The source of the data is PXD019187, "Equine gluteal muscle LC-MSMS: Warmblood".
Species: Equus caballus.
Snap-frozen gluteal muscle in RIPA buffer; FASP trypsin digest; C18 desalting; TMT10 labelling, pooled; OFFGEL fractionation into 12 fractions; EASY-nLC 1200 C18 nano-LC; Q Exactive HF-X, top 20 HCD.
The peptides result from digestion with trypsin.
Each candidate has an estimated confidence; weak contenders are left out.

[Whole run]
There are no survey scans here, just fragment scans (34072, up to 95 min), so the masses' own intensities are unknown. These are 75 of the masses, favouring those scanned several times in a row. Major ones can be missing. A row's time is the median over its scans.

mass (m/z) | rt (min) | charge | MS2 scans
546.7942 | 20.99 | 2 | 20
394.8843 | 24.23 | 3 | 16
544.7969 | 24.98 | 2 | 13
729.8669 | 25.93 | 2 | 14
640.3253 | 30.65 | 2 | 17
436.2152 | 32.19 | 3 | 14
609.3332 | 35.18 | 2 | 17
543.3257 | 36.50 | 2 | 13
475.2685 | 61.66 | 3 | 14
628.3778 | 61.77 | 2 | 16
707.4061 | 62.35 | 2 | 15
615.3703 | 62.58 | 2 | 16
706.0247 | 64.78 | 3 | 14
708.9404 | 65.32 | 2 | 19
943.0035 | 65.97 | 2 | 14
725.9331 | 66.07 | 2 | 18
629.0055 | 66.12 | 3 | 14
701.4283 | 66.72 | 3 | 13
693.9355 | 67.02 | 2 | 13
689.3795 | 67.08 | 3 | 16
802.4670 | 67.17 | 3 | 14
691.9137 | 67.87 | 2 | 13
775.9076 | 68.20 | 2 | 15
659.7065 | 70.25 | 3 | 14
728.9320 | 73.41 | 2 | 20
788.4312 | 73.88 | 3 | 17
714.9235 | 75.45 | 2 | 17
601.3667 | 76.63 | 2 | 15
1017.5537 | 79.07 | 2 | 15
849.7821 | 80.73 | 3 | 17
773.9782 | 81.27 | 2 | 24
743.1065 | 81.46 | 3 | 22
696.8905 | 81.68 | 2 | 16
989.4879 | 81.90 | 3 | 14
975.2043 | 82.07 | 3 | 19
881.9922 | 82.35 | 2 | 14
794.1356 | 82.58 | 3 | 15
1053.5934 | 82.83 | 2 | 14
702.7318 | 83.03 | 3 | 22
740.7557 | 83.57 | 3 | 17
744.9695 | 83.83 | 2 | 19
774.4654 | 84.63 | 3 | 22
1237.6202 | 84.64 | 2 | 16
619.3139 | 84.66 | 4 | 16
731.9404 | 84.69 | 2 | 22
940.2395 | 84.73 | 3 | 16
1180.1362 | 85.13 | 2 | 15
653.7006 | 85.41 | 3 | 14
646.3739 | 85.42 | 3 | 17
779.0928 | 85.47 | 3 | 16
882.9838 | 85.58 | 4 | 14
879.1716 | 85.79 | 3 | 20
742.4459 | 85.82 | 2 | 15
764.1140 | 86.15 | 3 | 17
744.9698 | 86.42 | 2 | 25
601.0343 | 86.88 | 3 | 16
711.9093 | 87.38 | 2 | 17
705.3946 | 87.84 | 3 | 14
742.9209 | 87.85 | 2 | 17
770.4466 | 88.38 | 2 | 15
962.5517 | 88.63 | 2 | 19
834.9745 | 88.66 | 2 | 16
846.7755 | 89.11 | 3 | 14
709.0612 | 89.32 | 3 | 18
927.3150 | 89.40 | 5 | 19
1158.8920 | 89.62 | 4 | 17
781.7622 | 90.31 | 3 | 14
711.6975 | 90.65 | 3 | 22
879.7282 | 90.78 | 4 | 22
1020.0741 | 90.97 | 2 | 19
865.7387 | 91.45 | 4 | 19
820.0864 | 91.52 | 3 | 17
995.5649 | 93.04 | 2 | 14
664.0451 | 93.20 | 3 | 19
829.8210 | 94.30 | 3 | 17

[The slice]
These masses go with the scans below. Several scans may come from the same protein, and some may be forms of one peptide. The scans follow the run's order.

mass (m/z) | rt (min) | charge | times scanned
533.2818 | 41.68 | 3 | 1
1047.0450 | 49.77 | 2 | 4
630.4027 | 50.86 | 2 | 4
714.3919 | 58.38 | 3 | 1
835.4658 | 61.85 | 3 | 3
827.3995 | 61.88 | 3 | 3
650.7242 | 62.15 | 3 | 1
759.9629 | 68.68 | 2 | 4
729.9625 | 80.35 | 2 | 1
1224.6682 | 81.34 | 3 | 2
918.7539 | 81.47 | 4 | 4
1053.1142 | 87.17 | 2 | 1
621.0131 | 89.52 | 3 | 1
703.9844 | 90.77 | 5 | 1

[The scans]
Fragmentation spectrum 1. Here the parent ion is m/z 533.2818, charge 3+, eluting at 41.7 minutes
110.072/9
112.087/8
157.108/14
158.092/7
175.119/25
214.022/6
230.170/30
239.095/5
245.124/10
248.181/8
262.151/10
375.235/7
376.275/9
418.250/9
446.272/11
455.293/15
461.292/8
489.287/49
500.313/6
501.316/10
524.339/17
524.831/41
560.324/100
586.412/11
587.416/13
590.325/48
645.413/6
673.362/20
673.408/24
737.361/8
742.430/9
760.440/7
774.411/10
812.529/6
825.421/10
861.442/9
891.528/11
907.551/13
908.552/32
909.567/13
Peak identities: {"y1 +R": 175.119, "y2 +S": 262.151, "y3 +I": 375.235, "y4 +A": 446.272, "y6 +GS": 590.325, "y7 +M[Oxidation]": 737.361, "b2 +[TMT6plex]-TS": 418.250, "b3 +A": 489.287, "b4 +A": 560.324, "b5 +L": 673.408, "b6 +S": 760.440, "y1-H2O": 157.108, "y1-NH3": 158.092, "y2-NH3": 245.124, "y7-CH4SO": 673.362, "y8-CH4SO": 774.411, "y9-CH4SO": 861.442, "b6-H2O": 742.430, "a3": 461.292, "a5": 645.413, "immonium R-NH3": 112.087, "whole tag": 230.170}
Shortlist: {"[TMT6plex]-TSAALSTM[Oxidation]GSAISR": "firm, 99%"}
From: TPD52 like 2 (F6WKA8)

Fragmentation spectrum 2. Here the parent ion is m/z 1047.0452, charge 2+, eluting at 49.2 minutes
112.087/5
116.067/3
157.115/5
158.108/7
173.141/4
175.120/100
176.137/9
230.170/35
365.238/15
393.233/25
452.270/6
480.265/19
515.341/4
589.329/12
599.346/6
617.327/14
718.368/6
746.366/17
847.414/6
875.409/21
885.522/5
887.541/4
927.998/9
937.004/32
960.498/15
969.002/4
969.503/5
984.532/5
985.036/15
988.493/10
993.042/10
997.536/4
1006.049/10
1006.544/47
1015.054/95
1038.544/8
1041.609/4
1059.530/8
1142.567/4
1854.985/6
Peak identities: {"y1 +R": 175.120, "y4 +ALR": 515.341, "y8": 887.541, "b1 +[TMT6plex]-Y": 393.233, "b2 +S": 480.265, "b3 +H": 617.327, "b4 +E": 746.366, "b5 +E": 875.409, "b6 +I": 988.493, "b7 +A": 1059.530, "y10-CH4SO": 1041.609, "b8-CH4SO": 1142.567, "b15-CH4SO": 1854.985, "a1": 365.238, "a2": 452.270, "a3": 589.329, "a4": 718.368, "a5": 847.414, "a6": 960.498, "precursor-CH4SO++": 1015.054, "precursor-NH3++": 1038.544, "immonium R-NH3": 112.087, "whole tag": 230.170}
Shortlist: {"[TMT6plex]-YSHEEIAM[Oxidation]ATVTALRR": "firm, 99%"}
From: Fructose-bisphosphate aldolase (ALDOA, A0A3Q2L254)

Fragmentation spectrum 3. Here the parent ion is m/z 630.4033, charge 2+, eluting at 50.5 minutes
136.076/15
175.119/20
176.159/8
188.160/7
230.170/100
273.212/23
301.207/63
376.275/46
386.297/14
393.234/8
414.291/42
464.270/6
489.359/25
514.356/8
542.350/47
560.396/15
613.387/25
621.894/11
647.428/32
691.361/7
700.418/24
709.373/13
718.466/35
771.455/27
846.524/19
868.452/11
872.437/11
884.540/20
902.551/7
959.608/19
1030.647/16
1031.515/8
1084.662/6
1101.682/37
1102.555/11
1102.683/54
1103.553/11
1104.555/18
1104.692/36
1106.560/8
Peak identities: {"y1 +K[TMT6plex]": 376.275, "y2 +L": 489.359, "y3 +A": 560.396, "y4 +S": 647.428, "y5 +A": 718.466, "y6 +Q": 846.524, "y7 +L": 959.608, "b1 +[TMT6plex]-A": 301.207, "b2 +L": 414.291, "b3 +Q": 542.350, "b4 +A": 613.387, "b5 +S": 700.418, "b6 +A": 771.455, "b7 +L": 884.540, "a1": 273.212, "a2": 386.297, "a3": 514.356, "precursor-NH3++": 621.894, "whole tag": 230.170}
Shortlist: {"[TMT6plex]-ALQASALK[TMT6plex]": "firm, 99%"}
From: Fructose-bisphosphate aldolase (ALDOA, A0A3Q2L254)

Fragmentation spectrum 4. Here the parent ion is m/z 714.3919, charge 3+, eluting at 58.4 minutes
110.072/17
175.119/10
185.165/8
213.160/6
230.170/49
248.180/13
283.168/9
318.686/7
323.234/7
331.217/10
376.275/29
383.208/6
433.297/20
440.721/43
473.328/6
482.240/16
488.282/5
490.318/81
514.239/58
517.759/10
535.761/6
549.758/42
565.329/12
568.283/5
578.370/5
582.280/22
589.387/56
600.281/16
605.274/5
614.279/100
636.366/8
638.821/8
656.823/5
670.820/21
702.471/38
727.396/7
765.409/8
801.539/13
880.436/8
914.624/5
Peak identities: {"y1 +K[TMT6plex]": 376.275, "y2 +G": 433.297, "y3 +G": 490.318, "y4 +V": 589.387, "y5 +I": 702.471, "y6 +V": 801.539, "y7 +L": 914.624, "b1 +[TMT6plex]-T": 331.217, "b3 +PH": 565.329, "b3++": 283.168, "b4 +A": 636.366, "b4++": 318.686, "b5 +E": 765.409, "b5++": 383.208, "b6 +D": 880.436, "b6++": 440.721, "b7++ +M[Oxidation]": 514.239, "b8++ +A": 549.758, "b9++ +E": 614.279, "b10++ +L": 670.820, "b9-H2O++": 605.274, "internal LV-CO": 185.165, "internal LV": 213.160, "immonium H": 110.072, "whole tag": 230.170}
Shortlist: {"[TMT6plex]-TPHAEDM[Oxidation]AELVIVGGK[TMT6plex]": "firm, 99%"}
From: Cadherin-13 (CDH13, A0A9L0RCK4)

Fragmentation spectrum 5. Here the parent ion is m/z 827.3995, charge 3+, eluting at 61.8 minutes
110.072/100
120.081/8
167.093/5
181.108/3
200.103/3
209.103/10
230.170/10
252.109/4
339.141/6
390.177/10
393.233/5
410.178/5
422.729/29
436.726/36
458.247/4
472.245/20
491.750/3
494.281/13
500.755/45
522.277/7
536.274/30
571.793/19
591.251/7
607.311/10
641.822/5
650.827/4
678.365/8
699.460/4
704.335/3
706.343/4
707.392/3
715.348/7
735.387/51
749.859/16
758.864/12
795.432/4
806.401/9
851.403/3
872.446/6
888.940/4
Peak identities: {"y3 +HAY": 390.177, "y5 +SN": 591.251, "y6 +I": 704.335, "y7 +F": 851.403, "b1 +[TMT6plex]-Y": 393.233, "b2 +T": 494.281, "b4 +PS": 678.365, "b5 +G": 735.387, "b6 +H": 872.446, "b6++": 436.726, "b7++ +A": 472.245, "b8++ +G": 500.755, "b9++ +A": 536.274, "b10++ +A": 571.793, "b11++ +A": 607.311, "b12++ +S": 650.827, "b13++ +E": 715.348, "b14++ +S": 758.864, "b16++ +LF": 888.940, "b8-H2O++": 491.750, "b12-H2O++": 641.822, "b13-H2O++": 706.343, "b14-H2O++": 749.859, "b15-H2O++": 806.401, "a5": 707.392, "internal HA-CO": 181.108, "internal AGA": 200.103, "internal HA": 209.103, "internal NH": 252.109, "internal SNH": 339.141, "internal SNHA": 410.178, "immonium H": 110.072, "immonium F": 120.081, "whole tag": 230.170}
Shortlist: {"[TMT6plex]-YTPSGHAGAAASESLFISNHAY": "firm, 99%"}
From: Fructose-bisphosphate aldolase (ALDOA, A0A3Q2L254)

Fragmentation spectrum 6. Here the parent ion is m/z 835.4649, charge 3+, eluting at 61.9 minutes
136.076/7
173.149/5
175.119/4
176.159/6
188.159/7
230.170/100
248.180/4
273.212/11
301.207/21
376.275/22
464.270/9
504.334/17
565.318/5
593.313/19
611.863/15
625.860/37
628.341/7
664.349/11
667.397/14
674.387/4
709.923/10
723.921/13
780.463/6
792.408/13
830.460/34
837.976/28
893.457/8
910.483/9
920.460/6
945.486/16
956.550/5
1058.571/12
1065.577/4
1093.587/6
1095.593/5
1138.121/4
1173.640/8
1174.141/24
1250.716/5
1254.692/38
Peak identities: {"y1 +K[TMT6plex]": 376.275, "y2 +Q": 504.334, "y3 +Y": 667.397, "y4 +Y": 830.460, "y5 +D": 945.486, "y6 +L": 1058.571, "y8 +PV": 1254.692, "y12++": 956.550, "b1 +[TMT6plex]-A": 301.207, "b2 +Y": 464.270, "b3 +E": 593.313, "b4 +A": 664.349, "b5 +Q": 792.408, "b6 +T": 893.457, "b7 +K[TMT6plex]": 1250.716, "b7++": 625.860, "b8++ +P": 674.387, "b9++ +V": 723.921, "b10++ +L": 780.463, "b11++ +D": 837.976, "y14-H2O++": 1093.587, "a1": 273.212, "a3": 565.318, "immonium Y": 136.076, "whole tag": 230.170}
Shortlist: {"[TMT6plex]-AYEAQTK[TMT6plex]PVLDYYQK[TMT6plex]": "firm, 99%"}
From: a variant or close relative of GTP:AMP phosphotransferase AK3, mitochondrial (AK3, A0A5F5PGT1)

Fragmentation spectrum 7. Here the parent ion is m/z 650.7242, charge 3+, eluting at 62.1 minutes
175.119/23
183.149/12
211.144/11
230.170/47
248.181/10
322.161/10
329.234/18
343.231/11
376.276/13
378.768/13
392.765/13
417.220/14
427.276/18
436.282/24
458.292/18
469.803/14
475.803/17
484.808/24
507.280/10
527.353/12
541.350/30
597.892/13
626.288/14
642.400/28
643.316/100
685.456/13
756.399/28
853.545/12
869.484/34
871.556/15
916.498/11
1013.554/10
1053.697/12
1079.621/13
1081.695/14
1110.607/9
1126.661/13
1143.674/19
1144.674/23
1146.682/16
Peak identities: {"y1 +R": 175.119, "y3 +NQ": 417.220, "y5 +PE": 643.316, "y5++": 322.161, "y6 +I": 756.399, "y7 +L": 869.484, "y9 +PI": 1079.621, "b4": 685.456, "b4++": 343.231, "b5++ +V": 392.765, "b6 +S": 871.556, "b6++": 436.282, "b7++ +P": 484.808, "b8 +I": 1081.695, "b8++": 541.350, "b9++ +L": 597.892, "y5-NH3": 626.288, "b6-H2O": 853.545, "b6-H2O++": 427.276, "b7-H2O++": 475.803, "a8": 1053.697, "internal PI-CO": 183.149, "internal PI": 211.144, "whole tag": 230.170}
Shortlist: {"[TMT6plex]-RSIVVSPILIPENQR": "firm, 99%"}
From: Cadherin-13 (CDH13, A0A9L0RCK4)

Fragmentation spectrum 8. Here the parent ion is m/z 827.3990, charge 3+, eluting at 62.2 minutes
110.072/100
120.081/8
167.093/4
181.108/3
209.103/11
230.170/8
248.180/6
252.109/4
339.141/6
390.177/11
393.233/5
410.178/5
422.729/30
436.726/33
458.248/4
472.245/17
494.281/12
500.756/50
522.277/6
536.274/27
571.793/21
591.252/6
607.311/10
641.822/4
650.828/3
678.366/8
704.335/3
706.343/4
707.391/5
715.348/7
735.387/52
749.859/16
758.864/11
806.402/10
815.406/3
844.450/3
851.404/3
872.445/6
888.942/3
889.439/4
The same precursor as scan 5. Recurring here: that scan's b12++, b13++, b14++, b16++, y3, y5, y6 and y7.
Peak identities: {"y3 +HAY": 390.177, "y5 +SN": 591.252, "y6 +I": 704.335, "y7 +F": 851.404, "b1 +[TMT6plex]-Y": 393.233, "b2 +T": 494.281, "b4 +PS": 678.366, "b5 +G": 735.387, "b6 +H": 872.445, "b6++": 436.726, "b7++ +A": 472.245, "b8++ +G": 500.756, "b9++ +A": 536.274, "b10++ +A": 571.793, "b11++ +A": 607.311, "b12++ +S": 650.828, "b13++ +E": 715.348, "b14++ +S": 758.864, "b15++ +L": 815.406, "b16++ +F": 888.942, "b12-H2O++": 641.822, "b13-H2O++": 706.343, "b14-H2O++": 749.859, "b15-H2O++": 806.402, "a5": 707.391, "a6": 844.450, "internal HA-CO": 181.108, "internal HA": 209.103, "internal NH": 252.109, "internal SNH": 339.141, "internal SNHA": 410.178, "immonium H": 110.072, "immonium F": 120.081, "whole tag": 230.170, "b16++ isotope": 889.439}
Shortlist: {"[TMT6plex]-YTPSGHAGAAASESLFISNHAY": "firm, 99%"}
From: Fructose-bisphosphate aldolase (ALDOA, A0A3Q2L254)

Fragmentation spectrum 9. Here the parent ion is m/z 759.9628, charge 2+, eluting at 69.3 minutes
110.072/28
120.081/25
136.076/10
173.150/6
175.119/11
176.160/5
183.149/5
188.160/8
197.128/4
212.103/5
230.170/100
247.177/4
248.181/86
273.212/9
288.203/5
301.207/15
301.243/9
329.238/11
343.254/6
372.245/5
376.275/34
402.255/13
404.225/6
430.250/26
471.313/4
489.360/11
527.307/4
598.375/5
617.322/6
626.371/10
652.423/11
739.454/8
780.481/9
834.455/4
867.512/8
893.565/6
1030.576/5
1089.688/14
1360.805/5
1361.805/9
Peak identities: {"y1 +K[TMT6plex]": 376.275, "y2 +L": 489.360, "y3 +Y": 652.423, "y4 +Q": 780.481, "y5 +I": 893.565, "y7 +PV": 1089.688, "b1 +[TMT6plex]-A": 301.207, "b2 +E": 430.250, "b3 +P": 527.307, "b4 +V": 626.371, "b5 +I": 739.454, "b6 +Q": 867.512, "b7 +Y": 1030.576, "a1": 273.212, "a2": 402.255, "a4": 598.375, "immonium Y": 136.076, "whole tag": 230.170}
Shortlist: {"[TMT6plex]-AEPVIQYLK[TMT6plex]": "firm, 99%"}
From: Afamin (AFM, F7B3I5)

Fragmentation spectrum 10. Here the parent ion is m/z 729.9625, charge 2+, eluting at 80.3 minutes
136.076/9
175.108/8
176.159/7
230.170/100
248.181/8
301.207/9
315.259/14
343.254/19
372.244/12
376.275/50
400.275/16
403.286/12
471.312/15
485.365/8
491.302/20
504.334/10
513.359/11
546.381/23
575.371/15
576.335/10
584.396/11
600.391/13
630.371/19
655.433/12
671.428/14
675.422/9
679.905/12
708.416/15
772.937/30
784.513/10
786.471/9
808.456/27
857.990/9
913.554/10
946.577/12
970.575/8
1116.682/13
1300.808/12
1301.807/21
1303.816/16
Peak identities: {"y1 +K[TMT6plex]": 376.275, "y3 +GL": 546.381, "y4 +E": 675.422, "y7 +SAL": 946.577, "y9 +GL": 1116.682, "b1 +[TMT6plex]-L": 343.254, "b2 +G": 400.275, "b3 +L": 513.359, "b4 +S": 600.391, "b5 +A": 671.428, "b6 +L": 784.513, "b7 +E": 913.554, "b8 +G": 970.575, "a1": 315.259, "a3": 485.365, "whole tag": 230.170}
Shortlist: {"[TMT6plex]-LGLSALEGLK[TMT6plex]": "firm, 99%"}
From: TPD52 like 2 (F6WKA8)

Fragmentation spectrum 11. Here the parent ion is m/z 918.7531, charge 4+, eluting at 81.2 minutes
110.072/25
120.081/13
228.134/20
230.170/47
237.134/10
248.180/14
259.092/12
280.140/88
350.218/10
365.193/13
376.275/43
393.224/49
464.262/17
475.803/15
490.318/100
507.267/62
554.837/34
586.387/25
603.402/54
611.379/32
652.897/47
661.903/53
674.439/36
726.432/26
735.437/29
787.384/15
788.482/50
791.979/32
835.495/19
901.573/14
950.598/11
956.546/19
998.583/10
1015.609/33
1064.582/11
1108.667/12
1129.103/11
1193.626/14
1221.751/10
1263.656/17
Peak identities: {"y1 +K[TMT6plex]": 376.275, "y2 +N": 490.318, "y3 +I": 603.402, "y4 +A": 674.439, "y5 +N": 788.482, "y6 +L": 901.573, "y7 +N": 1015.609, "b3 +[TMT6plex]-RTV": 586.387, "b7": 950.598, "b7++": 475.803, "b9 +TG": 1108.667, "b9++": 554.837, "b10 +I": 1221.751, "b10++": 611.379, "b11++ +T": 661.903, "b12++ +F": 735.437, "b13++ +L": 791.979, "b14++ +S": 835.495, "b17++ +GGQ": 956.546, "b19++ +SE": 1064.582, "b20++ +E": 1129.103, "b21++ +E": 1193.626, "y7-NH3": 998.583, "b11-H2O++": 652.897, "b12-H2O++": 726.432, "b23-H2O++": 1263.656, "internal IN": 228.134, "internal EE": 259.092, "immonium F": 120.081, "whole tag": 230.170}
Shortlist: {"[TMT6plex]-RTVPPAVTGITFLSGGQSEEEASINLNAINK[TMT6plex]": "firm, 99%"}
From: Fructose-bisphosphate aldolase (ALDOA, A0A3Q2L254)

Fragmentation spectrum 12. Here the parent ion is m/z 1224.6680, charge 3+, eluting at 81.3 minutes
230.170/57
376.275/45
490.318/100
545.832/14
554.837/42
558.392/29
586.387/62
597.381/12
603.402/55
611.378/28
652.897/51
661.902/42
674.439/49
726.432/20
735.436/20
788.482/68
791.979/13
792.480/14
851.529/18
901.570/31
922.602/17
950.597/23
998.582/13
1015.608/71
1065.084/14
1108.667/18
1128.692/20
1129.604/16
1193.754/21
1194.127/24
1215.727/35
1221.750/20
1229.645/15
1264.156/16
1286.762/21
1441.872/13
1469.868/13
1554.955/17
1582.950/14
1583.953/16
The same neutral mass as scan 11, at another charge and at about the same time. Shared peaks include scan 11's b13++, y1, y2, y3, y4, y5, y6 and y7.
Peak identities: {"y1 +K[TMT6plex]": 376.275, "y2 +N": 490.318, "y3 +I": 603.402, "y4 +A": 674.439, "y5 +N": 788.482, "y6 +L": 901.570, "y7 +N": 1015.608, "y8 +I": 1128.692, "y9 +S": 1215.727, "y10 +A": 1286.762, "b3 +[TMT6plex]-RTV": 586.387, "b6 +PPA": 851.529, "b7 +V": 950.597, "b9 +TG": 1108.667, "b9++": 554.837, "b10 +I": 1221.750, "b10++": 611.378, "b11++ +T": 661.902, "b12 +F": 1469.868, "b12++": 735.436, "b13 +L": 1582.950, "b13++": 791.979, "y7-NH3": 998.582, "b9-H2O++": 545.832, "b11-H2O++": 652.897, "b12-H2O++": 726.432, "b23-NH3++": 1264.156, "a3": 558.392, "a7": 922.602, "a10": 1193.754, "a12": 1441.872, "a13": 1554.955, "whole tag": 230.170, "b13++ isotope": 792.480, "b13 isotope": 1583.953}
Shortlist: {"[TMT6plex]-RTVPPAVTGITFLSGGQSEEEASINLNAINK[TMT6plex]": "firm, 99%"}
From: Fructose-bisphosphate aldolase (ALDOA, A0A3Q2L254)

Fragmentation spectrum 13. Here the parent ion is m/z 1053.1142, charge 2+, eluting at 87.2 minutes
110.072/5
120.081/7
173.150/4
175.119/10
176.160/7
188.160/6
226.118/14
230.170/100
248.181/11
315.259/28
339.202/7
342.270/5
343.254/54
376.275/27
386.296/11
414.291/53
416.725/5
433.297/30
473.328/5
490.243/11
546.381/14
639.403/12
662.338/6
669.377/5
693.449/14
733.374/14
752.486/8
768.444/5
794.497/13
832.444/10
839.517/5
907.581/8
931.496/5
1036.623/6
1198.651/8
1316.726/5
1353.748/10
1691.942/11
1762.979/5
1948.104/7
Peak identities: {"y1 +K[TMT6plex]": 376.275, "y2 +G": 433.297, "y3 +L": 546.381, "y4 +F": 693.449, "y5 +T": 794.497, "y6 +L": 907.581, "y7 +E": 1036.623, "y10 +STE": 1353.748, "y13 +PQL": 1691.942, "y14 +A": 1762.979, "b1 +[TMT6plex]-I": 343.254, "b2 +A": 414.291, "b4 +PQ": 639.403, "b5 +L": 752.486, "b6 +S": 839.517, "b9 +TEE": 1198.651, "a1": 315.259, "a2": 386.296, "internal PQ": 226.118, "internal PQL": 339.202, "immonium F": 120.081, "whole tag": 230.170}
Shortlist: {"[TMT6plex]-IAPQLSTEELTFLGK[TMT6plex]": "firm, 99%"}
From: Afamin (AFM, F7B3I5)

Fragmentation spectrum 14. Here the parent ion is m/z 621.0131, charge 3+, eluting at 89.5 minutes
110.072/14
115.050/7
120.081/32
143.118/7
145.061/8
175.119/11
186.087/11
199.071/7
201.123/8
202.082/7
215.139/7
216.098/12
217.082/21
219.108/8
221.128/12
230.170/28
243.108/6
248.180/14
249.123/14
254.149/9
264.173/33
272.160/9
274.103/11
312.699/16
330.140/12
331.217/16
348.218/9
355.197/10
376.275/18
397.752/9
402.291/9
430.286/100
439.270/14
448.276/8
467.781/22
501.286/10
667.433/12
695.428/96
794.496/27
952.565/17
Peak identities: {"b1 +[TMT6plex]-T": 331.217, "b2 +V": 430.286, "b5 +PPA": 695.428, "b6 +V": 794.496, "b8 +TG": 952.565, "y2-H2O": 216.098, "y2-NH3": 217.082, "y3-NH3": 274.103, "y4-H2O": 330.140, "a2": 402.291, "a5": 667.433, "internal GG": 115.050, "internal SG": 145.061, "internal GQ": 186.087, "internal VT": 201.123, "internal SGG": 202.082, "internal IT": 215.139, "internal TF-CO": 221.128, "internal GGQ": 243.108, "internal TF": 249.123, "internal AVT-H2O": 254.149, "internal AVT": 272.160, "immonium F": 120.081, "whole tag": 230.170}
Shortlist: {"[TMT6plex]-TVPPAVTGITFLSGGQS": "good, 85%"}
From: Fructose-bisphosphate aldolase (ALDOA, A0A3Q2L254)

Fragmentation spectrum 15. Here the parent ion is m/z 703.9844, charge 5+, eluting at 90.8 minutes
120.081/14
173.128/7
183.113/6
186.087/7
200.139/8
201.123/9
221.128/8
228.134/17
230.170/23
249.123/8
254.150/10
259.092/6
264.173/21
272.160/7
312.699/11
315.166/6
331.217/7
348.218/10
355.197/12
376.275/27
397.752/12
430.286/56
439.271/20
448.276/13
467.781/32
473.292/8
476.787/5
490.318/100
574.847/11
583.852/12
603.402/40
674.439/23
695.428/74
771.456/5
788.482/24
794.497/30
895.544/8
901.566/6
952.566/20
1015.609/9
Relative to scan 12, the neutral mass is about 156.10 Da lighter. Recurring here: scan 12's y1, y2, y3, y4, y5, y6 and y7. Moved by the same mass: scan 12's b3 to 430.286 (b2 here), b6 to 695.428 (b5 here), b7 to 794.497 (b6 here), b9 to 952.566 (b8 here).
Peak identities: {"y1 +K[TMT6plex]": 376.275, "y2 +N": 490.318, "y3 +I": 603.402, "y4 +A": 674.439, "y5 +N": 788.482, "y6 +L": 901.566, "y7 +N": 1015.609, "b1 +[TMT6plex]-T": 331.217, "b2 +V": 430.286, "b5 +PPA": 695.428, "b6 +V": 794.497, "b7 +T": 895.544, "b8 +G": 952.566, "y2-NH3": 473.292, "y5-NH3": 771.456, "internal VT-CO": 173.128, "internal VT-H2O": 183.113, "internal GQ": 186.087, "internal IN-CO": 200.139, "internal VT": 201.123, "internal TF-CO": 221.128, "internal IN": 228.134, "internal TF": 249.123, "internal AVT-H2O": 254.150, "internal EE": 259.092, "internal AVT": 272.160, "internal SIN": 315.166, "immonium F": 120.081, "whole tag": 230.170}
Shortlist: {"[TMT6plex]-TVPPAVTGITFLSGGQSEEEASINLNAINK[TMT6plex]": "good, 90%"}
From: Fructose-bisphosphate aldolase (ALDOA, A0A3Q2L254)

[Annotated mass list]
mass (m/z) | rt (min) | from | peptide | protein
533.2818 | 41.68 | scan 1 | [TMT6plex]-TSAALSTM[Oxidation]GSAISR | TPD52 like 2 (F6WKA8)
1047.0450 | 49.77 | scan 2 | [TMT6plex]-YSHEEIAM[Oxidation]ATVTALRR | ALDOA
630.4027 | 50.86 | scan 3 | [TMT6plex]-ALQASALK[TMT6plex] | ALDOA
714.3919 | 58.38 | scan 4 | [TMT6plex]-TPHAEDM[Oxidation]AELVIVGGK[TMT6plex] | CDH13
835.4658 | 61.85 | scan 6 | [TMT6plex]-AYEAQTK[TMT6plex]PVLDYYQK[TMT6plex] | a variant or close relative of AK3
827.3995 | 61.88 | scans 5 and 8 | [TMT6plex]-YTPSGHAGAAASESLFISNHAY | ALDOA
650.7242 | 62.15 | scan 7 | [TMT6plex]-RSIVVSPILIPENQR | CDH13
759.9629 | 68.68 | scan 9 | [TMT6plex]-AEPVIQYLK[TMT6plex] | AFM
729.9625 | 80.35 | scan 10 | [TMT6plex]-LGLSALEGLK[TMT6plex] | TPD52 like 2 (F6WKA8)
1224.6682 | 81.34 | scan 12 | [TMT6plex]-RTVPPAVTGITFLSGGQSEEEASINLNAINK[TMT6plex] | ALDOA
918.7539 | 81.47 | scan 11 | [TMT6plex]-RTVPPAVTGITFLSGGQSEEEASINLNAINK[TMT6plex] | ALDOA
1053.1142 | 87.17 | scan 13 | [TMT6plex]-IAPQLSTEELTFLGK[TMT6plex] | AFM
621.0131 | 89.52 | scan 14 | [TMT6plex]-TVPPAVTGITFLSGGQS | ALDOA
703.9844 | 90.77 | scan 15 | [TMT6plex]-TVPPAVTGITFLSGGQSEEEASINLNAINK[TMT6plex] | ALDOA

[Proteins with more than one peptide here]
- Scans 1 and 10: 2 peptides of TPD52 like 2 (F6WKA8). These scans cover residues 81-90 and 199-212 of its 279 residues.
- Scans 2, 3, 5, 8, 11, 12, 14 and 15: 6 peptides of Fructose-bisphosphate aldolase (ALDOA, A0A3Q2L254). These scans cover residues 288-333, 349-356 and 387-408 of its 408 residues.
- Scans 4 and 7: 2 peptides of Cadherin-13 (CDH13, A0A9L0RCK4). These scans cover residues 99-114 and 137-151 of its 732 residues.
- Scans 9 and 13: 2 peptides of Afamin (AFM, F7B3I5). These scans cover residues 206-214 and 438-452 of its 604 residues.